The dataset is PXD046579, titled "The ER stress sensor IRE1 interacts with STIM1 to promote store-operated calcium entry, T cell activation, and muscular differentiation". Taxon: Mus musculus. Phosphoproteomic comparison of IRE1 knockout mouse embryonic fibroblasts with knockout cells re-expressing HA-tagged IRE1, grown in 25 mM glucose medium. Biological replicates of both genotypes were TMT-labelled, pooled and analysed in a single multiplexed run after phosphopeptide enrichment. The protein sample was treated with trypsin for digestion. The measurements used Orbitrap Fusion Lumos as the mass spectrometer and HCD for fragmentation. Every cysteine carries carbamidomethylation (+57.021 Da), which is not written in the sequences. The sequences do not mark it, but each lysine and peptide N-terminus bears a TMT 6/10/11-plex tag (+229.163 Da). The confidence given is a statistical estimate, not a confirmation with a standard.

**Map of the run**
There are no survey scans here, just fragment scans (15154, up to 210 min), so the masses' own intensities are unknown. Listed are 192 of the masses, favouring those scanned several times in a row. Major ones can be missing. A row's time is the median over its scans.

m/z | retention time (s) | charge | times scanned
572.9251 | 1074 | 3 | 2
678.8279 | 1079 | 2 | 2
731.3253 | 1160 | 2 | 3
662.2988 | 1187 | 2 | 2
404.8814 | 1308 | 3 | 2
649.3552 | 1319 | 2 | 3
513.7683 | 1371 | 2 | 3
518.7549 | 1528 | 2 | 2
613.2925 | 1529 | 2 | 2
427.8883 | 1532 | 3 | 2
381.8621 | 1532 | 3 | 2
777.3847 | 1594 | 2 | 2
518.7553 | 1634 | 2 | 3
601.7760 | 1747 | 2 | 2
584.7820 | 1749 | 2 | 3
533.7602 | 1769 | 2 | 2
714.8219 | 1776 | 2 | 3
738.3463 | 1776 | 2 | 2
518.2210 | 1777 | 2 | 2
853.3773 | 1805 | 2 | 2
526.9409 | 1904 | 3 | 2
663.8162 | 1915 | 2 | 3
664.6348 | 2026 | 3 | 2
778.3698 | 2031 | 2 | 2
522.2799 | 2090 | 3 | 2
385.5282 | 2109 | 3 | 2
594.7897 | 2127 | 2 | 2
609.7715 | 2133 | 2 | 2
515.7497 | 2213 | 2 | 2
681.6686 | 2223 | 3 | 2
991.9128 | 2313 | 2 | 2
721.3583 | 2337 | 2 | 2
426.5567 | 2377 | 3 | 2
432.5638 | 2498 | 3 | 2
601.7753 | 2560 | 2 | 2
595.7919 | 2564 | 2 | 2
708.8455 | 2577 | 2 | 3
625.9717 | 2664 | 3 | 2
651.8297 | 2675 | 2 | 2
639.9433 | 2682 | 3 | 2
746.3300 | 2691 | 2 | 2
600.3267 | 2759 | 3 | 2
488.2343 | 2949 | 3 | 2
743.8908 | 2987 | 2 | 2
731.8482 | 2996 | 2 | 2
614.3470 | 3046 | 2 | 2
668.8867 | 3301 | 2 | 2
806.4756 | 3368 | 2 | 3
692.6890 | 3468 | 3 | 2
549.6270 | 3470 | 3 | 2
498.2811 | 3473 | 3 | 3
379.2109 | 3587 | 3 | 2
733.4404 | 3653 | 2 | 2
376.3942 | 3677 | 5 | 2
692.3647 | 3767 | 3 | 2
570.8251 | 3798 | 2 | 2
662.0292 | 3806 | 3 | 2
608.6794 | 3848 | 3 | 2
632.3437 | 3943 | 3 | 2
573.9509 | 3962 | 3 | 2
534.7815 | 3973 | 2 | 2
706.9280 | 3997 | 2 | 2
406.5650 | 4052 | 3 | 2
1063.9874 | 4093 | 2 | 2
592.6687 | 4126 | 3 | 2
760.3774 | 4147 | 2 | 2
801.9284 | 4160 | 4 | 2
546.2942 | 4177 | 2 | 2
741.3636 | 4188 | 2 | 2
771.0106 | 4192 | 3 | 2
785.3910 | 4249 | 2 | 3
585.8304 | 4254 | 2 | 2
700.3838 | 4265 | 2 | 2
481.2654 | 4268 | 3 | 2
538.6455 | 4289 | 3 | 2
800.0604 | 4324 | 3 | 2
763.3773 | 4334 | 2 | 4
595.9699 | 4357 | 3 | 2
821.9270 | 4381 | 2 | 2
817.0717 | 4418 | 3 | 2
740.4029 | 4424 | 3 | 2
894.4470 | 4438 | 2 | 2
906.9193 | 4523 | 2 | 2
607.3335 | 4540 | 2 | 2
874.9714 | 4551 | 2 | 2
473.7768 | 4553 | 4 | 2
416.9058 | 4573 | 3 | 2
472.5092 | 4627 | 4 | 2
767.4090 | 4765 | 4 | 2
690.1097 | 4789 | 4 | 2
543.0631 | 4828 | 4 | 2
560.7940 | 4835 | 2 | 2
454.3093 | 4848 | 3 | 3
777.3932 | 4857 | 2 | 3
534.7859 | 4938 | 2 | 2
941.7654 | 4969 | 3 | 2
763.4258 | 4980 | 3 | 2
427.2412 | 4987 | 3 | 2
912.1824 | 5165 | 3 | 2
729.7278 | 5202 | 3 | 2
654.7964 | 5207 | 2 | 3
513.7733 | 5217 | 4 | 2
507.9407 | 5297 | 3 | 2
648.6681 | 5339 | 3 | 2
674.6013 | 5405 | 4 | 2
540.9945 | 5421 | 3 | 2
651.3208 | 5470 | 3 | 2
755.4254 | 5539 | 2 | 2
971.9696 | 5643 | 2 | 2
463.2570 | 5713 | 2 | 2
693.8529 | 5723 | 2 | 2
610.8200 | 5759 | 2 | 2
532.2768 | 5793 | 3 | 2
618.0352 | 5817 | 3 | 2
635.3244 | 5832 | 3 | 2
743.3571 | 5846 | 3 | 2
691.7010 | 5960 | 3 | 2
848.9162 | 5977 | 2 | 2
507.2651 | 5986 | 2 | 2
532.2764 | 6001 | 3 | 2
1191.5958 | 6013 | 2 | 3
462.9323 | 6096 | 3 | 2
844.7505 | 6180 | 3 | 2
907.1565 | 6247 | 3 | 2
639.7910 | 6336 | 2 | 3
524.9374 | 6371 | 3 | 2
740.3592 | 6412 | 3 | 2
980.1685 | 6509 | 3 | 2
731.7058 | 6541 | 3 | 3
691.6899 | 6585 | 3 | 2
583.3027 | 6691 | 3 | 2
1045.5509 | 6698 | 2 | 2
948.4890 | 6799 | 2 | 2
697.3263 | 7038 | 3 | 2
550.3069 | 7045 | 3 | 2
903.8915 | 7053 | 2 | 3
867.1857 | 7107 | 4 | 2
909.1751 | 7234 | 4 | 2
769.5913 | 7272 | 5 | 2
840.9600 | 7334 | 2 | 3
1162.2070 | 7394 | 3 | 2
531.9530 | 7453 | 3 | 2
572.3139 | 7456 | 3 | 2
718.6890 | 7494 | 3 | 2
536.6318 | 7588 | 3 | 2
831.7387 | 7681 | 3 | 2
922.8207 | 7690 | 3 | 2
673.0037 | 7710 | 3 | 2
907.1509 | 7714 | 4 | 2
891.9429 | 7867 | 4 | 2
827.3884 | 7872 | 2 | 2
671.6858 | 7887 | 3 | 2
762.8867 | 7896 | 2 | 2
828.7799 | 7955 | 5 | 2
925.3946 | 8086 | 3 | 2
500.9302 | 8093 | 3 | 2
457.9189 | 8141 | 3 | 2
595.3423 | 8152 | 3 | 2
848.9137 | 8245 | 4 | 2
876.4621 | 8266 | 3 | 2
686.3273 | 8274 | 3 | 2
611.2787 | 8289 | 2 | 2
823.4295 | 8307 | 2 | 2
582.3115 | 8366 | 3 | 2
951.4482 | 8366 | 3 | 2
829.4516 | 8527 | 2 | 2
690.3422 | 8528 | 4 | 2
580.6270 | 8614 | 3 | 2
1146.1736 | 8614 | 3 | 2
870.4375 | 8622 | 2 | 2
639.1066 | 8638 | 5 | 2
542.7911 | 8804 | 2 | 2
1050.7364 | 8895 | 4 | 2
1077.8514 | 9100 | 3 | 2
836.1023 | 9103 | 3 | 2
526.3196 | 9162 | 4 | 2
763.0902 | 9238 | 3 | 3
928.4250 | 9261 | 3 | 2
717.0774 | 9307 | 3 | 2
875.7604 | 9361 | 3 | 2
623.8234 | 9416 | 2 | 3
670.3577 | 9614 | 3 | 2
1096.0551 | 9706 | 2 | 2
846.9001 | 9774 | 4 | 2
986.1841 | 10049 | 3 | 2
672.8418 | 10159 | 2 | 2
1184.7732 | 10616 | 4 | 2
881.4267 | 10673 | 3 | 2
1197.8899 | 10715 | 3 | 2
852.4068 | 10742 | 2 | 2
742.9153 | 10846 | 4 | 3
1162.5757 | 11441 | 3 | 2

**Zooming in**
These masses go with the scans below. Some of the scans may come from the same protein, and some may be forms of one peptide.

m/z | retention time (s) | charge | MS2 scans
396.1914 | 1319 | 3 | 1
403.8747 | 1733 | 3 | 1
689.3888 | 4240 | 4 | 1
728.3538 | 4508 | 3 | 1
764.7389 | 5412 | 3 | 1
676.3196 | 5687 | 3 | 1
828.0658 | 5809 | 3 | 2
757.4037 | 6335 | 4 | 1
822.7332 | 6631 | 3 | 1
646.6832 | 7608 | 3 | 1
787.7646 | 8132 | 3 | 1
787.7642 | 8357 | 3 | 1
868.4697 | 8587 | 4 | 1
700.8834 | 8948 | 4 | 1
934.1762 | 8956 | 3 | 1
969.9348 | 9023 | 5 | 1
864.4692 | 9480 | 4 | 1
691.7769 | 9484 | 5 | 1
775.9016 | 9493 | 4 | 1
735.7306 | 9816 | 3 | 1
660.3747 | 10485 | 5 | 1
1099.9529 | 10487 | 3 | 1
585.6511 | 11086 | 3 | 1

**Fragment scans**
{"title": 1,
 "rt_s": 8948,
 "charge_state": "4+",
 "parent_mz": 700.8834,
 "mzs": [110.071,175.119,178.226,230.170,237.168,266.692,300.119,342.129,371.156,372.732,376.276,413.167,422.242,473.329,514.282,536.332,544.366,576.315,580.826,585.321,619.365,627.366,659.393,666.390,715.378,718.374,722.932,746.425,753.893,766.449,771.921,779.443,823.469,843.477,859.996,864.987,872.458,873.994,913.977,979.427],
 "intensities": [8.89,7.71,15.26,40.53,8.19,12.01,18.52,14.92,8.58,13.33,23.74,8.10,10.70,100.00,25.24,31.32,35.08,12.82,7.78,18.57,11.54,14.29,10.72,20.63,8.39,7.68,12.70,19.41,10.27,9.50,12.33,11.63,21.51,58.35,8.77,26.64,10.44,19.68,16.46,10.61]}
Sequence: S[+79.9663]NTISKPYISNTLPSDAPK (fair); SNT[+79.9663]ISKPYISNTLPSDAPK (speculative)
The peaks do not settle the modification site.
Protein: Cordon-bleu protein-like 1 (Cobll1, Q3UMF0)
Assignments for the first candidate:
230.170,tag ion
237.168,y2 2+
300.119,internal PSD
371.156,internal PSDA
376.276,y1
422.242,y6 2+
473.329,y2
514.282,b3-H3PO4
536.332,b6-H3PO4 2+
544.366,y3
576.315,b6-H2O 2+
585.321,b6 2+
627.366,b4-H3PO4
659.393,y4
666.390,b8-H3PO4 2+
715.378,b8 2+
722.932,b9-H3PO4 2+
746.425,y5
766.449,b10-H3PO4 2+
771.921,b9 2+
823.469,b11-H3PO4 2+
843.477,y6
872.458,b11 2+
873.994,b12-H3PO4 2+
913.977,b12-H2O 2+

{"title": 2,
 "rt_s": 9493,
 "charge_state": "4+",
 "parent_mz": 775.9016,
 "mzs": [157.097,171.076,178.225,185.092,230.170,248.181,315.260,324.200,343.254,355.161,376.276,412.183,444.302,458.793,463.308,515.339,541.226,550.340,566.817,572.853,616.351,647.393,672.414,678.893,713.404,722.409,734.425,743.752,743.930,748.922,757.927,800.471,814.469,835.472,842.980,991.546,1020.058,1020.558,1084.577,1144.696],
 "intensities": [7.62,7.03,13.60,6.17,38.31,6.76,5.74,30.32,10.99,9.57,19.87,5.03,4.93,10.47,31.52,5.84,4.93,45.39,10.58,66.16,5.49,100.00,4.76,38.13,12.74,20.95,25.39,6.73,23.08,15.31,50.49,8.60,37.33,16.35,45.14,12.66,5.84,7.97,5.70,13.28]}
Sequence: ITVEKDPDSALGIS[+79.9663]DGETSPSSK (firm)
Protein: Cordon-bleu protein-like 1 (Cobll1, Q3UMF0)
Assignments:
157.097,internal SP-CO
185.092,internal SP
230.170,tag ion
315.260,a1
324.200,y4 2+
343.254,b1
376.276,y1
444.302,b2
463.308,y2
515.339,b5 2+
550.340,y3
572.853,b6 2+
647.393,y4
672.414,b4
678.893,b8 2+
713.404,b9-H2O 2+
722.409,b9 2+
734.425,y5
748.922,b10-H2O 2+
757.927,b10 2+
814.469,b11 2+
835.472,y6
842.980,b12 2+
991.546,b15-H3PO4 2+
1020.058,b16-H3PO4 2+
1020.558,b16-H3PO4 2+ M+1
1084.577,b17-H3PO4 2+
1144.696,b6

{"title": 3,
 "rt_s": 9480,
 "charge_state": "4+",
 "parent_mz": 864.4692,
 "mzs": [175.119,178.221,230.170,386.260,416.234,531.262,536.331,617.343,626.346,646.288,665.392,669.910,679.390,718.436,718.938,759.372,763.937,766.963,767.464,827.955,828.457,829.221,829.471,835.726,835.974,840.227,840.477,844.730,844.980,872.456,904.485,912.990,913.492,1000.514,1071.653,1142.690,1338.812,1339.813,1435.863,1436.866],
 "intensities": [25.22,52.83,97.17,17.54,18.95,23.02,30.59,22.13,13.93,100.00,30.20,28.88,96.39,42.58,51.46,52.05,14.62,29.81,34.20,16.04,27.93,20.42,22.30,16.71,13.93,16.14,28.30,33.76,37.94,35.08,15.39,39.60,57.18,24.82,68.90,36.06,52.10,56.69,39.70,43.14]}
Sequence: ADDDIIQKPAETS[+79.9663]PPPVAPKPMTLR (good); ADDDIIQKPAET[+79.9663]SPPPVAPKPMTLR (speculative)
The peaks do not settle the modification site.
Protein: Cordon-bleu protein-like 1 (Cobll1, Q3UMF0)
Assignments for the first candidate:
175.119,y1
230.170,tag ion
416.234,b2
531.262,b3
536.331,y7 2+
617.343,y5
646.288,b4
669.910,y10 2+
679.390,b8 2+
718.436,y11 2+
718.938,y11 2+ M+1
759.372,b5
766.963,y12 2+
767.464,y12 2+ M+1
827.955,b11 2+
828.457,b11 2+ M+1
872.456,b6
912.990,b13-H3PO4 2+
913.492,b13-H3PO4 2+ M+1
1000.514,b7
1071.653,y7
1142.690,y8
1338.812,y10
1339.813,y10 M+1
1435.863,y11
1436.866,y11 M+1

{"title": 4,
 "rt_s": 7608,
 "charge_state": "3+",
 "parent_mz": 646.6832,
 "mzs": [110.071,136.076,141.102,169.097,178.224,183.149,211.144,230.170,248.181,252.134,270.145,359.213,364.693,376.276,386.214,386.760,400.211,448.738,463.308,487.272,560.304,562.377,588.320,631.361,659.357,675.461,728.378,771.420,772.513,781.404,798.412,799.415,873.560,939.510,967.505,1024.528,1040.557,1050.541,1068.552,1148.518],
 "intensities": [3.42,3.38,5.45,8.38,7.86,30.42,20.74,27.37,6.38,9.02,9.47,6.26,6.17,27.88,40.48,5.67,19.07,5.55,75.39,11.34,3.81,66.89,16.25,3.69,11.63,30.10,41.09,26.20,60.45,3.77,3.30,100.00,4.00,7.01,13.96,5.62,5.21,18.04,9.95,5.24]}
Sequence: EQTAS[+79.9663]APATPLVSK (firm)
Protein: Cordon-bleu protein-like 1 (Cobll1, Q3UMF0)
Assignments:
141.102,internal AP-CO
169.097,internal AP
183.149,internal PL-CO
211.144,internal PL
230.170,tag ion
252.134,internal PAT-H2O
270.145,internal PAT
359.213,b1
376.276,y1
386.760,y5 2+
463.308,y2
487.272,b2
562.377,y3
588.320,b3
631.361,a4
659.357,b4
675.461,y4
728.378,b5-H3PO4
772.513,y5
799.415,b6-H3PO4
873.560,y6
967.505,b8-H3PO4
1068.552,b9-H3PO4
1148.518,b9-H2O

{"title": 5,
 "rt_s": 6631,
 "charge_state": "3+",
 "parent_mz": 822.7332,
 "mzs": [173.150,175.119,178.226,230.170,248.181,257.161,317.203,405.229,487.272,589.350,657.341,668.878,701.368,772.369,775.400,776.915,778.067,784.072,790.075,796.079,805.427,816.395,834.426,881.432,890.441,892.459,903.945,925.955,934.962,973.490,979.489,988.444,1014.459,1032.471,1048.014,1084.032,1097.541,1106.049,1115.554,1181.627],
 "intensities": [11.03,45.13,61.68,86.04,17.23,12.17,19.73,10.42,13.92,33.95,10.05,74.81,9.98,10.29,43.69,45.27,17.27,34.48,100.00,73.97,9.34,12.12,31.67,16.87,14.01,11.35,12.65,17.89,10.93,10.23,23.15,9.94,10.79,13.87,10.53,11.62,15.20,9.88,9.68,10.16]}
Sequence: STS[+79.9663]VDDTDKSSSEAIMVR (tentative); ST[+79.9663]SVDDTDKSSSEAIMVR (speculative)
The peaks do not settle the modification site.
Protein: Cordon-bleu protein-like 1 (Cobll1, Q3UMF0)
Assignments for the first candidate:
175.119,y1
230.170,tag ion
257.161,y2-NH3
317.203,b1
405.229,y3
487.272,b3-H3PO4
589.350,y5
668.878,y10 2+
701.368,b5-H3PO4
776.915,y12 2+
790.075,parent-H3PO4 3+
805.427,y7
816.395,b6-H3PO4
834.426,y13 2+
890.441,b13-H3PO4 2+
892.459,y8
925.955,b14-H3PO4 2+
979.489,y9
1032.471,b8-H3PO4
1048.014,b16-H3PO4 2+

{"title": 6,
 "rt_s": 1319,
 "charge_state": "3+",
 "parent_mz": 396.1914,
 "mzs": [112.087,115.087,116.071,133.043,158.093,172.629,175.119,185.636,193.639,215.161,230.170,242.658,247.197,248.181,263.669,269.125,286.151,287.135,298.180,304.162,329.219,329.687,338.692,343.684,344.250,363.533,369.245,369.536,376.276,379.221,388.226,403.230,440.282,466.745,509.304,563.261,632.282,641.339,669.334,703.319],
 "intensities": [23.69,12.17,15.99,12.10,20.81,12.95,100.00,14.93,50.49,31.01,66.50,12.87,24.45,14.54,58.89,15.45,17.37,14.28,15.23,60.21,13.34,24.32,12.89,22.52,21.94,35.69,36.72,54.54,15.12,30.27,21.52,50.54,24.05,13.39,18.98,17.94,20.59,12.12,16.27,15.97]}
Sequence: RAS[+79.9663]CVER (firm)
Protein: Cordon-bleu protein-like 1 (Cobll1, Q3UMF0)
Assignments:
112.087,imm(R-NH3)
133.043,imm(C(cam))
158.093,y1-NH3
175.119,y1
193.639,b1 2+
230.170,tag ion
263.669,b3-H3PO4 2+
286.151,y2-H2O
287.135,y2-NH3
304.162,y2
343.684,b4-H3PO4 2+
363.533,parent-H3PO4 3+
403.230,y3
440.282,b2-NH3
563.261,y4
632.282,y5-H3PO4
703.319,y6-H3PO4

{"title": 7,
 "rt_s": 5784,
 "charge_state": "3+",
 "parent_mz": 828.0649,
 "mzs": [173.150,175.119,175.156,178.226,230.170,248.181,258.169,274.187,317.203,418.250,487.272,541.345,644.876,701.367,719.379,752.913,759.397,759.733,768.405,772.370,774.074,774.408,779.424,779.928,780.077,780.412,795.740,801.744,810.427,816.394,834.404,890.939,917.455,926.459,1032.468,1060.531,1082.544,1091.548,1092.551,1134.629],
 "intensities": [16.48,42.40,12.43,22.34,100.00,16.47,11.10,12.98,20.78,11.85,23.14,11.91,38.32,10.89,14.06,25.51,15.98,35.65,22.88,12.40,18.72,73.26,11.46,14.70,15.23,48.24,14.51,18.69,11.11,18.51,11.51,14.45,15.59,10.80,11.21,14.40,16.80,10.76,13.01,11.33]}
Sequence: STSVDDT[+79.9663]DKSSSEAIM[+15.9949]VR (tentative); STSVDDTDKSSS[+79.9663]EAIM[+15.9949]VR (speculative); STSVDDTDKSS[+79.9663]SEAIM[+15.9949]VR (speculative); STSVDDTDKS[+79.9663]SSEAIM[+15.9949]VR (speculative)
The peaks do not settle the modification site.
Protein: Cordon-bleu protein-like 1 (Cobll1, Q3UMF0)
Assignments for the first candidate:
175.119,y1
230.170,tag ion
274.187,y2
317.203,b1
418.250,b2
487.272,b3-H2O
541.345,y5-CH4SO
701.367,b5-H2O
719.379,b5
816.394,b6-H2O
834.404,b6
890.939,y14-H3PO4 2+
1032.468,b8-H3PO4

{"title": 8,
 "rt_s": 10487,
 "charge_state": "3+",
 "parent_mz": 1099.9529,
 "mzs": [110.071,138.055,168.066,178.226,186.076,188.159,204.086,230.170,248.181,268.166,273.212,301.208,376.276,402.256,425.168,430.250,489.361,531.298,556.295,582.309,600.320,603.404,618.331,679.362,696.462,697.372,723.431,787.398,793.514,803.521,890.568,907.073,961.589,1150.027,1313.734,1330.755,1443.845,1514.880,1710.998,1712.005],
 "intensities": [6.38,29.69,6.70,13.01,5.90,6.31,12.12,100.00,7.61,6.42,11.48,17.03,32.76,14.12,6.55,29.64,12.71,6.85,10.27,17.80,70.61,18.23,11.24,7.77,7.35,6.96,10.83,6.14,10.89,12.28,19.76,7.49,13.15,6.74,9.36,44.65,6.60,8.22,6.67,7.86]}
Sequence: AETS[+79.9663]PPPVAAKPVALPGSQGTSLNLK (firm)
Protein: Cordon-bleu protein-like 1 (Cobll1, Q3UMF0)
Assignments:
230.170,tag ion
268.166,internal PVA
273.212,a1
301.208,b1
376.276,y1
430.250,b2
489.361,y2
531.298,b3
600.320,b4-H3PO4
603.404,y3
696.462,internal PVAAK
697.372,b5-H3PO4
793.514,internal PPVAAK
803.521,y5
961.589,y7
1313.734,y11-NH3
1330.755,y11
1443.845,y12
1514.880,y13
1710.998,y15
1712.005,y15 M+1

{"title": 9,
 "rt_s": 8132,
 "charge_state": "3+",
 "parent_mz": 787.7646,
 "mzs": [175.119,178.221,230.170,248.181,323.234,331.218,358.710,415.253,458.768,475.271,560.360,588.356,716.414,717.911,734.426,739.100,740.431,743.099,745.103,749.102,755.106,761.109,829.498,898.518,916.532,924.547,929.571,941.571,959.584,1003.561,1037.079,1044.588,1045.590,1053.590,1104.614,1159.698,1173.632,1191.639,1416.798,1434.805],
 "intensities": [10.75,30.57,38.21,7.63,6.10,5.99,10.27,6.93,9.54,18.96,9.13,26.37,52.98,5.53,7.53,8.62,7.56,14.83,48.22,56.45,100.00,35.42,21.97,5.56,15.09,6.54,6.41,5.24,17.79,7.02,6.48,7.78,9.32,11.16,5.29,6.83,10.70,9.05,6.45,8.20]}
Sequence: TGSLQLSSTSIGTSS[+79.9663]LKR (tentative); TGSLQLSSTSIGTS[+79.9663]SLKR (speculative); TGSLQLSSTSIGT[+79.9663]SSLKR (speculative)
The peaks do not settle the modification site.
Protein: Cordon-bleu protein-like 1 (Cobll1, Q3UMF0)
Assignments for the first candidate:
175.119,y1
230.170,tag ion
323.234,y3 2+
331.218,b1
475.271,b3
560.360,a4
588.356,b4
716.414,b5
717.911,y12-H3PO4 2+
755.106,parent-H3PO4 3+
829.498,b6
898.518,b7-H2O
916.532,b7
959.584,y7-H3PO4
1003.561,b8
1104.614,b9
1159.698,y9-H3PO4
1173.632,b10-H2O
1191.639,b10
1434.805,y12-H3PO4

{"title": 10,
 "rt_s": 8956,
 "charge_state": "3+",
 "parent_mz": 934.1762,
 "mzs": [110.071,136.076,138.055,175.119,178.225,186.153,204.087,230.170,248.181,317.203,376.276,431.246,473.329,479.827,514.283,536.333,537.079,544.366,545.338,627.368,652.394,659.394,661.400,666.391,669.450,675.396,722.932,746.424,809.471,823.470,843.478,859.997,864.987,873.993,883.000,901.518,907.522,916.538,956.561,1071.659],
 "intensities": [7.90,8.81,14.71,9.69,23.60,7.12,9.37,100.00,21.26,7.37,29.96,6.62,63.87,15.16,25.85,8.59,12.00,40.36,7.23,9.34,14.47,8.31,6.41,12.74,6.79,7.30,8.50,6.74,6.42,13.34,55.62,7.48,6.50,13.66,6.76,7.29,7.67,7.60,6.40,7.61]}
Sequence: SNT[+79.9663]ISKPYISNTLPSDAPK (good); SNTIS[+79.9663]KPYISNTLPSDAPK (speculative)
The peaks do not settle the modification site.
Protein: Cordon-bleu protein-like 1 (Cobll1, Q3UMF0)
Assignments for the first candidate:
136.076,imm(Y)
230.170,tag ion
317.203,b1
376.276,y1
431.246,b2
473.329,y2
514.283,b3-H3PO4
536.333,b6-H3PO4 2+
544.366,y3
627.368,b4-H3PO4
659.394,y4
666.391,b8-H3PO4 2+
722.932,b9-H3PO4 2+
746.424,y5
823.470,b11-H3PO4 2+
843.478,y6
873.993,b12-H3PO4 2+
901.518,parent-H3PO4 3+
956.561,y7
1071.659,b6-H3PO4

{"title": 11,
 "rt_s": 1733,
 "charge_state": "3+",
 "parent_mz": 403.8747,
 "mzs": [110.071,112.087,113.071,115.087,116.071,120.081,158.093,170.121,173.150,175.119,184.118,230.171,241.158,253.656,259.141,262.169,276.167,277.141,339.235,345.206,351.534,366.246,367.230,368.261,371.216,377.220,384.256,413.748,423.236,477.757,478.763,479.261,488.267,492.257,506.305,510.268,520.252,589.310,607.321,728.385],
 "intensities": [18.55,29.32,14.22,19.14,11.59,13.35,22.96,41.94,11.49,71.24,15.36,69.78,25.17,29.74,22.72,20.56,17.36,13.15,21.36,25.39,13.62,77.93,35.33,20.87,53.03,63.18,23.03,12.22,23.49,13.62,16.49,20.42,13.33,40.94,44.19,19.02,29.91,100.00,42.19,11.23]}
Sequence: HRPS[+79.9663]FTR (firm)
Protein: Cordon-bleu protein-like 1 (Cobll1, Q3UMF0)
Assignments:
110.071,imm(H)
112.087,imm(R-NH3)
120.081,imm(F)
158.093,y1-NH3
175.119,y1
184.118,b1 2+
230.171,tag ion
253.656,b2-NH3 2+
259.141,y2-NH3
262.169,b2 2+
276.167,y2
339.235,a1
345.206,b4-H3PO4 2+
367.230,b1
371.216,parent-H3PO4 3+
423.236,y3
492.257,y4-H3PO4
506.305,b2-NH3
589.310,y5-H3PO4

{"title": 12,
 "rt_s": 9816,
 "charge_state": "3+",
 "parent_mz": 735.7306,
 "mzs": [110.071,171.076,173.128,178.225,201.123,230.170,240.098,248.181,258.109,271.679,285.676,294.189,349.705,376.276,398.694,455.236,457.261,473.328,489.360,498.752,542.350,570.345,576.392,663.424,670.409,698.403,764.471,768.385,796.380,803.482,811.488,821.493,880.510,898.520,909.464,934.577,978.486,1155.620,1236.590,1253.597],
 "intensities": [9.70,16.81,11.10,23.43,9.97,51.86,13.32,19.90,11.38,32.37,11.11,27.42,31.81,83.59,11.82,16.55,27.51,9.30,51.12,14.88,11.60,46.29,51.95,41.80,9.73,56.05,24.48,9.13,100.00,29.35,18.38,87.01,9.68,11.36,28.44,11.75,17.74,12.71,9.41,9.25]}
Sequence: TGS[+79.9663]LQLSSTSIGTSSLK (fair); T[+79.9663]GSLQLSSTSIGTSSLK (speculative)
The peaks do not settle the modification site.
Protein: Cordon-bleu protein-like 1 (Cobll1, Q3UMF0)
Assignments for the first candidate:
173.128,internal LS-CO
201.123,internal LS
230.170,tag ion
376.276,y1
457.261,b3-H3PO4
489.360,y2
570.345,b4-H3PO4
576.392,y3
663.424,y4
698.403,b5-H3PO4
764.471,y5
768.385,a5
796.380,b5
803.482,y6-H2O
811.488,b6-H3PO4
821.493,y6
898.520,b7-H3PO4
909.464,b6
934.577,y7
978.486,b7-H2O
1253.597,b10-H2O

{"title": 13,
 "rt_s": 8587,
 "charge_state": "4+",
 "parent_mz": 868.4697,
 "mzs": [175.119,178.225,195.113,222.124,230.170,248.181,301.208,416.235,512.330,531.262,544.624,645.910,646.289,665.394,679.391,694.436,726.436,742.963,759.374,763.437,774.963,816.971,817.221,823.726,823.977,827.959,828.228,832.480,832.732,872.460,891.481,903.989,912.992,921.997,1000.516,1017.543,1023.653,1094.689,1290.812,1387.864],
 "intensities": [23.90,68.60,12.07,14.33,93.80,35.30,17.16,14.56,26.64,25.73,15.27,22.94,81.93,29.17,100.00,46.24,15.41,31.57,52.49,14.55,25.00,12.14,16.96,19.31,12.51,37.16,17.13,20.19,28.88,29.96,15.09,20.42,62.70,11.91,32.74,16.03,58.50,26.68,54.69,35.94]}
Relative to scan 3, this peptide measures about 16.00 Da heavier. Shared peaks include scan 3's b3, b4, b5, b6, b7, b8 2+, b11 2+ and y1. Moved by the same mass, divided by the ion's charge: that scan's y11 2+ to 726.436, y12 2+ to 774.963.
Sequence: ADDDIIQKPAETS[+79.9663]PPPVAPKPM[+15.9949]TLR (good); ADDDIIQKPAET[+79.9663]SPPPVAPKPM[+15.9949]TLR (speculative)
The peaks do not settle the modification site.
Protein: Cordon-bleu protein-like 1 (Cobll1, Q3UMF0)
Assignments for the first candidate:
175.119,y1
195.113,internal PP
230.170,tag ion
301.208,b1
416.235,b2
531.262,b3
646.289,b4
679.391,b8 2+
694.436,y11-CH4SO 2+
726.436,y11 2+
742.963,y12-CH4SO 2+
759.374,b5
763.437,b10 2+
774.963,y12 2+
827.959,b11 2+
872.460,b6
912.992,b13-H3PO4 2+
1000.516,b7
1023.653,y7-CH4SO
1094.689,y8-CH4SO
1290.812,y10-CH4SO
1387.864,y11-CH4SO

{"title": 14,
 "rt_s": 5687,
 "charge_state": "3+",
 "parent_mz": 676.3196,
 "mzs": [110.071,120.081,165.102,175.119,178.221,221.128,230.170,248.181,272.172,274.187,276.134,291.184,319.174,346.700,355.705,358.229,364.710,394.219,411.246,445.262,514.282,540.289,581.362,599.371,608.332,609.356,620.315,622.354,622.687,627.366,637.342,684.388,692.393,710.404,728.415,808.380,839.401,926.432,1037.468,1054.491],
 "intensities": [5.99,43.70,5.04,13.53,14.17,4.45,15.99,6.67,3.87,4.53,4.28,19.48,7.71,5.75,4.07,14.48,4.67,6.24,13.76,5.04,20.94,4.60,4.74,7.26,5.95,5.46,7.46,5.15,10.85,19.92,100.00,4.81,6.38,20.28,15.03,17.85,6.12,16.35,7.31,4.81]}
Sequence: QSS[+79.9663]LTFQSSDPEHVR (good)
Protein: Cordon-bleu protein-like 1 (Cobll1, Q3UMF0)
Assignments:
110.071,imm(H)
120.081,imm(F)
175.119,y1
230.170,tag ion
274.187,y2
276.134,internal FQ
319.174,y5 2+
358.229,b1
394.219,y3-NH3
411.246,y3
445.262,b2
514.282,b3-H3PO4
540.289,y4
620.315,y5-NH3
627.366,b4-H3PO4
637.342,y5
728.415,b5-H3PO4
808.380,b5-H2O
839.401,y7
926.432,y8
1037.468,y9-NH3
1054.491,y9

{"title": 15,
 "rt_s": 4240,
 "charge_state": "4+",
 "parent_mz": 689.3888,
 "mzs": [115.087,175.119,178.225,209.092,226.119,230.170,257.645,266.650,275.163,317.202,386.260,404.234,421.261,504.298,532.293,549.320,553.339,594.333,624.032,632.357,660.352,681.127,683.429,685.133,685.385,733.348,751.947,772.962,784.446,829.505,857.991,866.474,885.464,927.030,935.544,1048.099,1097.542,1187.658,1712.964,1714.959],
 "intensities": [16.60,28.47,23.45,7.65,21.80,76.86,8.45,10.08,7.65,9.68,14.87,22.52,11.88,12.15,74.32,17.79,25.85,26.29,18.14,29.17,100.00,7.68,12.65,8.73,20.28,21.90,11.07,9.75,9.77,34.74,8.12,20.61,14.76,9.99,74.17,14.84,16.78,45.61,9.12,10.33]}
Sequence: SSQQPQPDLKPKPSSGTER (firm)
Protein: Cordon-bleu protein-like 1 (Cobll1, Q3UMF0)
Assignments:
175.119,y1
226.119,internal QP
230.170,tag ion
317.202,b1
404.234,b2
504.298,a3
532.293,b3
553.339,y11 3+
594.333,y9 2+
624.032,y13 3+
632.357,a4
660.352,b4
683.429,internal PDLK
685.133,parent-NH3 4+
685.385,parent-NH3 4+ M+1
733.348,y7
772.962,y10 2+
784.446,b10 2+
829.505,y11 2+
885.464,b6
927.030,y13-NH3 2+
935.544,y13 2+
1048.099,y15 2+
1097.542,b8
1187.658,y9

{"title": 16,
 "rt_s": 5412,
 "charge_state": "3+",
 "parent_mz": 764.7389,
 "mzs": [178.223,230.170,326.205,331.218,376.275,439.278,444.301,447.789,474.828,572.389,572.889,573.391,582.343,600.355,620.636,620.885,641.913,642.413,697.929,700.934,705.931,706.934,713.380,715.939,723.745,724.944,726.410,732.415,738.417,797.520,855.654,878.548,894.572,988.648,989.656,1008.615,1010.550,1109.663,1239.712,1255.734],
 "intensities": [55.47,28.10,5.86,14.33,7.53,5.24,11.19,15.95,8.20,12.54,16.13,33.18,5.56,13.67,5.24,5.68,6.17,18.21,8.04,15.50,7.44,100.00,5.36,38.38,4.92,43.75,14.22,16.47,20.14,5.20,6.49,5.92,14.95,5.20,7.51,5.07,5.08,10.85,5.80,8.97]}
Sequence: TLSS[+79.9663]PTGTETNPPKAPR (fair); TLS[+79.9663]SPTGTETNPPKAPR (speculative)
The peaks do not settle the modification site.
Protein: Cordon-bleu protein-like 1 (Cobll1, Q3UMF0)
Assignments for the first candidate:
230.170,tag ion
331.218,b1
439.278,y6-NH3 2+
444.301,b2
447.789,y6 2+
600.355,b4-H3PO4
797.520,y5
894.572,y6
1008.615,y7
1010.550,b16-H3PO4 2+
1109.663,y8

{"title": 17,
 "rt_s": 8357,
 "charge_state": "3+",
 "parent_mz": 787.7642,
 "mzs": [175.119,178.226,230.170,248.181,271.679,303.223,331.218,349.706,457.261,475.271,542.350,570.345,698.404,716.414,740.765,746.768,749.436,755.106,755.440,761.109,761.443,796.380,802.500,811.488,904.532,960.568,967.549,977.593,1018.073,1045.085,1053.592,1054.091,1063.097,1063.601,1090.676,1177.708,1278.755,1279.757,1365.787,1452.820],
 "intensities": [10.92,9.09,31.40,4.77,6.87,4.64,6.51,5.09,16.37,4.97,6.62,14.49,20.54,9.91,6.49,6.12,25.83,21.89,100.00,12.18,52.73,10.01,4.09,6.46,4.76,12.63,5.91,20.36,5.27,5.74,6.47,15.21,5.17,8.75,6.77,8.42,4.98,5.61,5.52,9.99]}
Sequence: TGS[+79.9663]LQLSSTSIGTSSLKR (firm)
Protein: Cordon-bleu protein-like 1 (Cobll1, Q3UMF0)
Assignments:
175.119,y1
230.170,tag ion
303.223,a1
331.218,b1
457.261,b3-H3PO4
570.345,b4-H3PO4
698.404,b5-H3PO4
755.106,parent-H3PO4 3+
796.380,b5
802.500,y5-NH3
811.488,b6-H3PO4
960.568,y7-NH3
977.593,y7
1090.676,y8
1177.708,y9
1278.755,y10
1279.757,y10 M+1
1365.787,y11
1452.820,y12

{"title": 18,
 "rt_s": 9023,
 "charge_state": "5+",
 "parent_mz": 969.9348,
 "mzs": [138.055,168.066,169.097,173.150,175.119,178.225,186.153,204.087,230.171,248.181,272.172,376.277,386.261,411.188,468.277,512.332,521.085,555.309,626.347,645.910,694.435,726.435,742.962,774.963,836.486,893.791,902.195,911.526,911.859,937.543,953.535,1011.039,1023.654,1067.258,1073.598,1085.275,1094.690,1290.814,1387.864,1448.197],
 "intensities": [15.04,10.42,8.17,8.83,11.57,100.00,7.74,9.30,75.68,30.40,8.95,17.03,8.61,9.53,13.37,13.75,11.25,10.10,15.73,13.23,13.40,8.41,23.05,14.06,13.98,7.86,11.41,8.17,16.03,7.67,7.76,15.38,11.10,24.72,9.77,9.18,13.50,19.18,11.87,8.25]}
Against scan 13, this peptide measures about 1374.79 Da heavier. Recurring here: that scan's y1, y11 2+ and y12 2+.
Sequence: THSAPLPNISKADDDIIQKPAETS[+79.9663]PPPVAPKPM[+15.9949]TLR (fair); THSAPLPNISKADDDIIQKPAET[+79.9663]SPPPVAPKPM[+15.9949]TLR (speculative)
The peaks do not settle the modification site.
Protein: Cordon-bleu protein-like 1 (Cobll1, Q3UMF0)
Assignments for the first candidate:
175.119,y1
230.171,tag ion
468.277,b2
555.309,b3
626.347,b4
694.435,y11-CH4SO 2+
726.435,y11 2+
742.962,y12-CH4SO 2+
774.963,y12 2+
836.486,b6
911.526,b19 3+
911.859,b19 3+ M+1
953.535,b14 2+
1011.039,b15 2+
1023.654,y7-CH4SO
1094.690,y8-CH4SO
1290.814,y10-CH4SO
1387.864,y11-CH4SO

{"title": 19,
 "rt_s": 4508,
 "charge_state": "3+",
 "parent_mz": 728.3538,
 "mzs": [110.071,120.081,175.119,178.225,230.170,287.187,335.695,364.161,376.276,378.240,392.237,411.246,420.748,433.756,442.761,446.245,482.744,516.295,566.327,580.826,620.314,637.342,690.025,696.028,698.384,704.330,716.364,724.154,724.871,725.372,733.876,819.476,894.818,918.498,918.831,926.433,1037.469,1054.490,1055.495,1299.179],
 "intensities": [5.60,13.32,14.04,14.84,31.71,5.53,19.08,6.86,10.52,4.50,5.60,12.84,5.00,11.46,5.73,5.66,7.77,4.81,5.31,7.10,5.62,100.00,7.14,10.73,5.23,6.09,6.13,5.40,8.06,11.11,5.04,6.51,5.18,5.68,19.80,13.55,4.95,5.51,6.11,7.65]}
Relative to scan 14, this peptide measures about 156.10 Da heavier. The peaks in common include scan 14's y1, y3, y5, y8 and y9.
Sequence: RQSS[+79.9663]LTFQSSDPEHVR (fair); RQS[+79.9663]SLTFQSSDPEHVR (speculative)
The peaks do not settle the modification site.
Protein: Cordon-bleu protein-like 1 (Cobll1, Q3UMF0)
Assignments for the first candidate:
110.071,imm(H)
120.081,imm(F)
175.119,y1
230.170,tag ion
335.695,b4-H3PO4 2+
364.161,internal PEH
392.237,b5-H3PO4 2+
411.246,y3
442.761,b6-H3PO4 2+
482.744,b6-H2O 2+
516.295,b7-H3PO4 2+
620.314,y5-NH3
637.342,y5
724.871,b11-H3PO4 2+
725.372,b11-H3PO4 2+ M+1
926.433,y8
1037.469,y9-NH3
1054.490,y9
1055.495,y9 M+1

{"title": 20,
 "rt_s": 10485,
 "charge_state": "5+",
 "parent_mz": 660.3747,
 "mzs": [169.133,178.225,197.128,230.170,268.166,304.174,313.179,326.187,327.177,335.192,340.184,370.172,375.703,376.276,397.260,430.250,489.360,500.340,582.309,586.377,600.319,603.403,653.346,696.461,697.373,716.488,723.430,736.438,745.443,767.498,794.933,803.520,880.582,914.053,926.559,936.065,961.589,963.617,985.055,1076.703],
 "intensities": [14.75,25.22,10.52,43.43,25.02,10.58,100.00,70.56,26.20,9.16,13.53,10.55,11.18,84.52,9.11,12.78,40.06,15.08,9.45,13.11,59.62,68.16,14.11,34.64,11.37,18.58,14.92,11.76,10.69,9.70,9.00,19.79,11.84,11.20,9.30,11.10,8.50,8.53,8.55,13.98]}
The same neutral mass as scan 8, at another charge and at about the same time. Shared peaks include that scan's b2, y1, y2, y3, y5 and y7.
Sequence: AETS[+79.9663]PPPVAAKPVALPGSQGTSLNLK (fair); AET[+79.9663]SPPPVAAKPVALPGSQGTSLNLK (speculative)
The peaks do not settle the modification site.
Protein: Cordon-bleu protein-like 1 (Cobll1, Q3UMF0)
Assignments for the first candidate:
230.170,tag ion
268.166,internal PVA
370.172,internal PGSQ
376.276,y1
430.250,b2
489.360,y2
500.340,internal AAK
586.377,y3-NH3
600.319,b4-H3PO4
603.403,y3
696.461,internal PVAAK
697.373,b5-H3PO4
716.488,y4
745.443,b11-H3PO4 2+
803.520,y5
961.589,y7

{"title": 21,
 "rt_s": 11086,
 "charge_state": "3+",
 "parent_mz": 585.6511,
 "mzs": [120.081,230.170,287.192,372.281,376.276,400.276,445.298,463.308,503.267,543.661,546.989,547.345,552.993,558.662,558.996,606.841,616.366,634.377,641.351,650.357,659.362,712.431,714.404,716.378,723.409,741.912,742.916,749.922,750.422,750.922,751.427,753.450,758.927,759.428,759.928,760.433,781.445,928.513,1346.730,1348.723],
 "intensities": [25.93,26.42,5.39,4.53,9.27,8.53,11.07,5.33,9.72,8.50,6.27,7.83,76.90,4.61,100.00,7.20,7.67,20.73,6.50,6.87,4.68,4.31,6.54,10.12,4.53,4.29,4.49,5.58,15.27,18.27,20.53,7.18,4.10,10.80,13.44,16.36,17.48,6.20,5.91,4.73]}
Sequence: GIFSFFQRS[+79.9663]K (firm)
Protein: Cordon-bleu protein-like 1 (Cobll1, Q3UMF0)
Assignments:
120.081,imm(F)
230.170,tag ion
287.192,b1
372.281,a2
376.276,y1
400.276,b2
445.298,y2-H3PO4
547.345,b3
552.993,parent-H3PO4 3+
606.841,b8 2+
616.366,b4-H2O
634.377,b4
641.351,b9-H3PO4 2+
753.450,a5
781.445,b5
928.513,b6

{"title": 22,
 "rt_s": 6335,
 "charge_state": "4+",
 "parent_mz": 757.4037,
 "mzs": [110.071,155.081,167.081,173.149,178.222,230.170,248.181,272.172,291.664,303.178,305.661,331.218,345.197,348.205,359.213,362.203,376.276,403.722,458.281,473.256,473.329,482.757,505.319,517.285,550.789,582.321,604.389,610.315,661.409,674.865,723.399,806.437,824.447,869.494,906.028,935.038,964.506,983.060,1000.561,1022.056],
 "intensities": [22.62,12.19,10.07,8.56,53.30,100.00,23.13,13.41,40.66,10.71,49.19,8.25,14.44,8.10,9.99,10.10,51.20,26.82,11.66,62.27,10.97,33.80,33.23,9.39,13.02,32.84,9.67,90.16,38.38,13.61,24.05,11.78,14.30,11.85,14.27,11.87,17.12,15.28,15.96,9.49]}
Sequence: ENHLTAS[+79.9663]PGPDQKLNQPGVEK (good); ENHLT[+79.9663]ASPGPDQKLNQPGVEK (speculative)
The peaks do not settle the modification site.
Protein: Cordon-bleu protein-like 1 (Cobll1, Q3UMF0)
Assignments for the first candidate:
110.071,imm(H)
155.081,internal PG
230.170,tag ion
305.661,b3 2+
331.218,a1
359.213,b1
362.203,b4 2+
376.276,y1
403.722,b5-H2O 2+
473.256,b2
482.757,b7-H3PO4 2+
505.319,y2
582.321,a3
604.389,y3
610.315,b3
661.409,y4
723.399,b4
806.437,y18 3+
824.447,b5
869.494,y6-NH3
906.028,y12 2+
964.506,b7-H3PO4
983.060,y14 2+
1000.561,y7
1022.056,b15-H3PO4 2+

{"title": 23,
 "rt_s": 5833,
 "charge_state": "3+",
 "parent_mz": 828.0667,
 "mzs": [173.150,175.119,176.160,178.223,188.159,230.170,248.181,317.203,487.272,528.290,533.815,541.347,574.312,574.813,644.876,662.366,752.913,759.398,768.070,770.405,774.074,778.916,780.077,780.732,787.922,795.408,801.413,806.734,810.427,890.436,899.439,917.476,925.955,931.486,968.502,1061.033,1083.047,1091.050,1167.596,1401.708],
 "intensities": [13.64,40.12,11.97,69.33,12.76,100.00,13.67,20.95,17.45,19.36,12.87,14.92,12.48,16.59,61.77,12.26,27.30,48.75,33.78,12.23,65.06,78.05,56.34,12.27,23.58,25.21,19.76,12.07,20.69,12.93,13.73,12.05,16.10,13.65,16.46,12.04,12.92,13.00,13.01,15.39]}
Sequence: STS[+79.9663]VDDTDKSSSEAIM[+15.9949]VR (speculative); ST[+79.9663]SVDDTDKSSSEAIM[+15.9949]VR (speculative); STSVDDT[+79.9663]DKSSSEAIM[+15.9949]VR (speculative)
The peaks do not settle the modification site.
Protein: Cordon-bleu protein-like 1 (Cobll1, Q3UMF0), if the peptide is right
Assignments for the first candidate:
175.119,y1
230.170,tag ion
317.203,b1
487.272,b3-H3PO4
541.347,y5-CH4SO
795.408,parent-H3PO4 3+
806.734,parent-CH4SO 3+
890.436,y8-H2O
925.955,b14-H3PO4 2+
931.486,y9-CH4SO

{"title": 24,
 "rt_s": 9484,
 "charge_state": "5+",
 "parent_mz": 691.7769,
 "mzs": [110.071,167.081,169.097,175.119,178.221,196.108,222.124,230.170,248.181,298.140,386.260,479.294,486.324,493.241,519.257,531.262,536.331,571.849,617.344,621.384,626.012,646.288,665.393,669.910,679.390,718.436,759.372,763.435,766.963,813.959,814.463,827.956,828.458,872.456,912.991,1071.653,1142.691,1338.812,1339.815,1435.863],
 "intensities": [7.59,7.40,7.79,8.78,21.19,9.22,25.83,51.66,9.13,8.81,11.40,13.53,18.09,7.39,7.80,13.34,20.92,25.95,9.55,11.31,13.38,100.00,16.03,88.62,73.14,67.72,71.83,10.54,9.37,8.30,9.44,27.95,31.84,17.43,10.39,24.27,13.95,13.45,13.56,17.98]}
Same neutral mass as scan 3, at another charge and at about the same time. The peaks in common include that scan's y7, y7 2+, y8, y10, y10 2+, y11, y11 2+ and y12 2+.
Sequence: ADDDIIQKPAETS[+79.9663]PPPVAPKPMTLR (good); ADDDIIQKPAET[+79.9663]SPPPVAPKPMTLR (speculative)
The peaks do not settle the modification site.
Protein: Cordon-bleu protein-like 1 (Cobll1, Q3UMF0)
Assignments for the first candidate:
169.097,internal PA
175.119,y1
230.170,tag ion
298.140,internal PAE
479.294,y11 3+
486.324,internal QK
531.262,b3
536.331,y7 2+
571.849,y8 2+
617.344,y5
621.384,y9 2+
646.288,b4
669.910,y10 2+
679.390,b8 2+
718.436,y11 2+
759.372,b5
763.435,b10 2+
766.963,y12 2+
827.956,b11 2+
828.458,b11 2+ M+1
872.456,b6
912.991,b13-H3PO4 2+
1071.653,y7
1142.691,y8
1338.812,y10
1339.815,y10 M+1
1435.863,y11

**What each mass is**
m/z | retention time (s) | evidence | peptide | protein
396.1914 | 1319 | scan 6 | RAS[+79.9663]CVER | Cobll1
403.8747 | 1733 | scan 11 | HRPS[+79.9663]FTR | Cobll1
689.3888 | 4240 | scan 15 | SSQQPQPDLKPKPSSGTER | Cobll1
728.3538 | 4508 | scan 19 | RQSS[+79.9663]LTFQSSDPEHVR (site uncertain) | Cobll1
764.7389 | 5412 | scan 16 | TLSS[+79.9663]PTGTETNPPKAPR (site uncertain) | Cobll1
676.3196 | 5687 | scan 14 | QSS[+79.9663]LTFQSSDPEHVR | Cobll1
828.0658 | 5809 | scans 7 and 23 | STSVDDT[+79.9663]DKSSSEAIM[+15.9949]VR (site uncertain) | Cobll1
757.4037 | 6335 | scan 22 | ENHLTAS[+79.9663]PGPDQKLNQPGVEK (site uncertain) | Cobll1
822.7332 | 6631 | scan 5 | STS[+79.9663]VDDTDKSSSEAIMVR (site uncertain) | Cobll1
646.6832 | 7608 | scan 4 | EQTAS[+79.9663]APATPLVSK | Cobll1
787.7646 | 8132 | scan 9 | TGSLQLSSTSIGTSS[+79.9663]LKR (site uncertain) | Cobll1
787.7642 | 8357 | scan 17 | TGS[+79.9663]LQLSSTSIGTSSLKR | Cobll1
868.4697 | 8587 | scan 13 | ADDDIIQKPAETS[+79.9663]PPPVAPKPM[+15.9949]TLR (site uncertain) | Cobll1
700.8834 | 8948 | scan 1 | S[+79.9663]NTISKPYISNTLPSDAPK (site uncertain) | Cobll1
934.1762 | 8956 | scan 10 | SNT[+79.9663]ISKPYISNTLPSDAPK (site uncertain) | Cobll1
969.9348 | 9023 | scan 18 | THSAPLPNISKADDDIIQKPAETS[+79.9663]PPPVAPKPM[+15.9949]TLR (site uncertain) | Cobll1
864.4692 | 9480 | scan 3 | ADDDIIQKPAETS[+79.9663]PPPVAPKPMTLR (site uncertain) | Cobll1
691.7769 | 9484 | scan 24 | ADDDIIQKPAETS[+79.9663]PPPVAPKPMTLR (site uncertain) | Cobll1
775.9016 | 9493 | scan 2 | ITVEKDPDSALGIS[+79.9663]DGETSPSSK | Cobll1
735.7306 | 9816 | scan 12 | TGS[+79.9663]LQLSSTSIGTSSLK (site uncertain) | Cobll1
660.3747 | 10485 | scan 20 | AETS[+79.9663]PPPVAAKPVALPGSQGTSLNLK (site uncertain) | Cobll1
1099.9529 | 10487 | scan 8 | AETS[+79.9663]PPPVAAKPVALPGSQGTSLNLK | Cobll1
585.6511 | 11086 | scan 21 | GIFSFFQRS[+79.9663]K | Cobll1

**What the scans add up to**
- Scans 1, 2, 3, 4, 5, 6, 7, 8, 9, 10, 11, 12, 13, 14, 15, 16, 17, 18, 19, 20, 21, 22 and 24: 17 peptides of Cordon-bleu protein-like 1 (Cobll1, Q3UMF0). These scans cover residues 283-292, 296-335, 357-399, 533-555, 660-680, 871-889, 894-910, 1005-1040, 1089-1114 and 1212-1227 of its 1273 residues. Scan 23 may belong here too.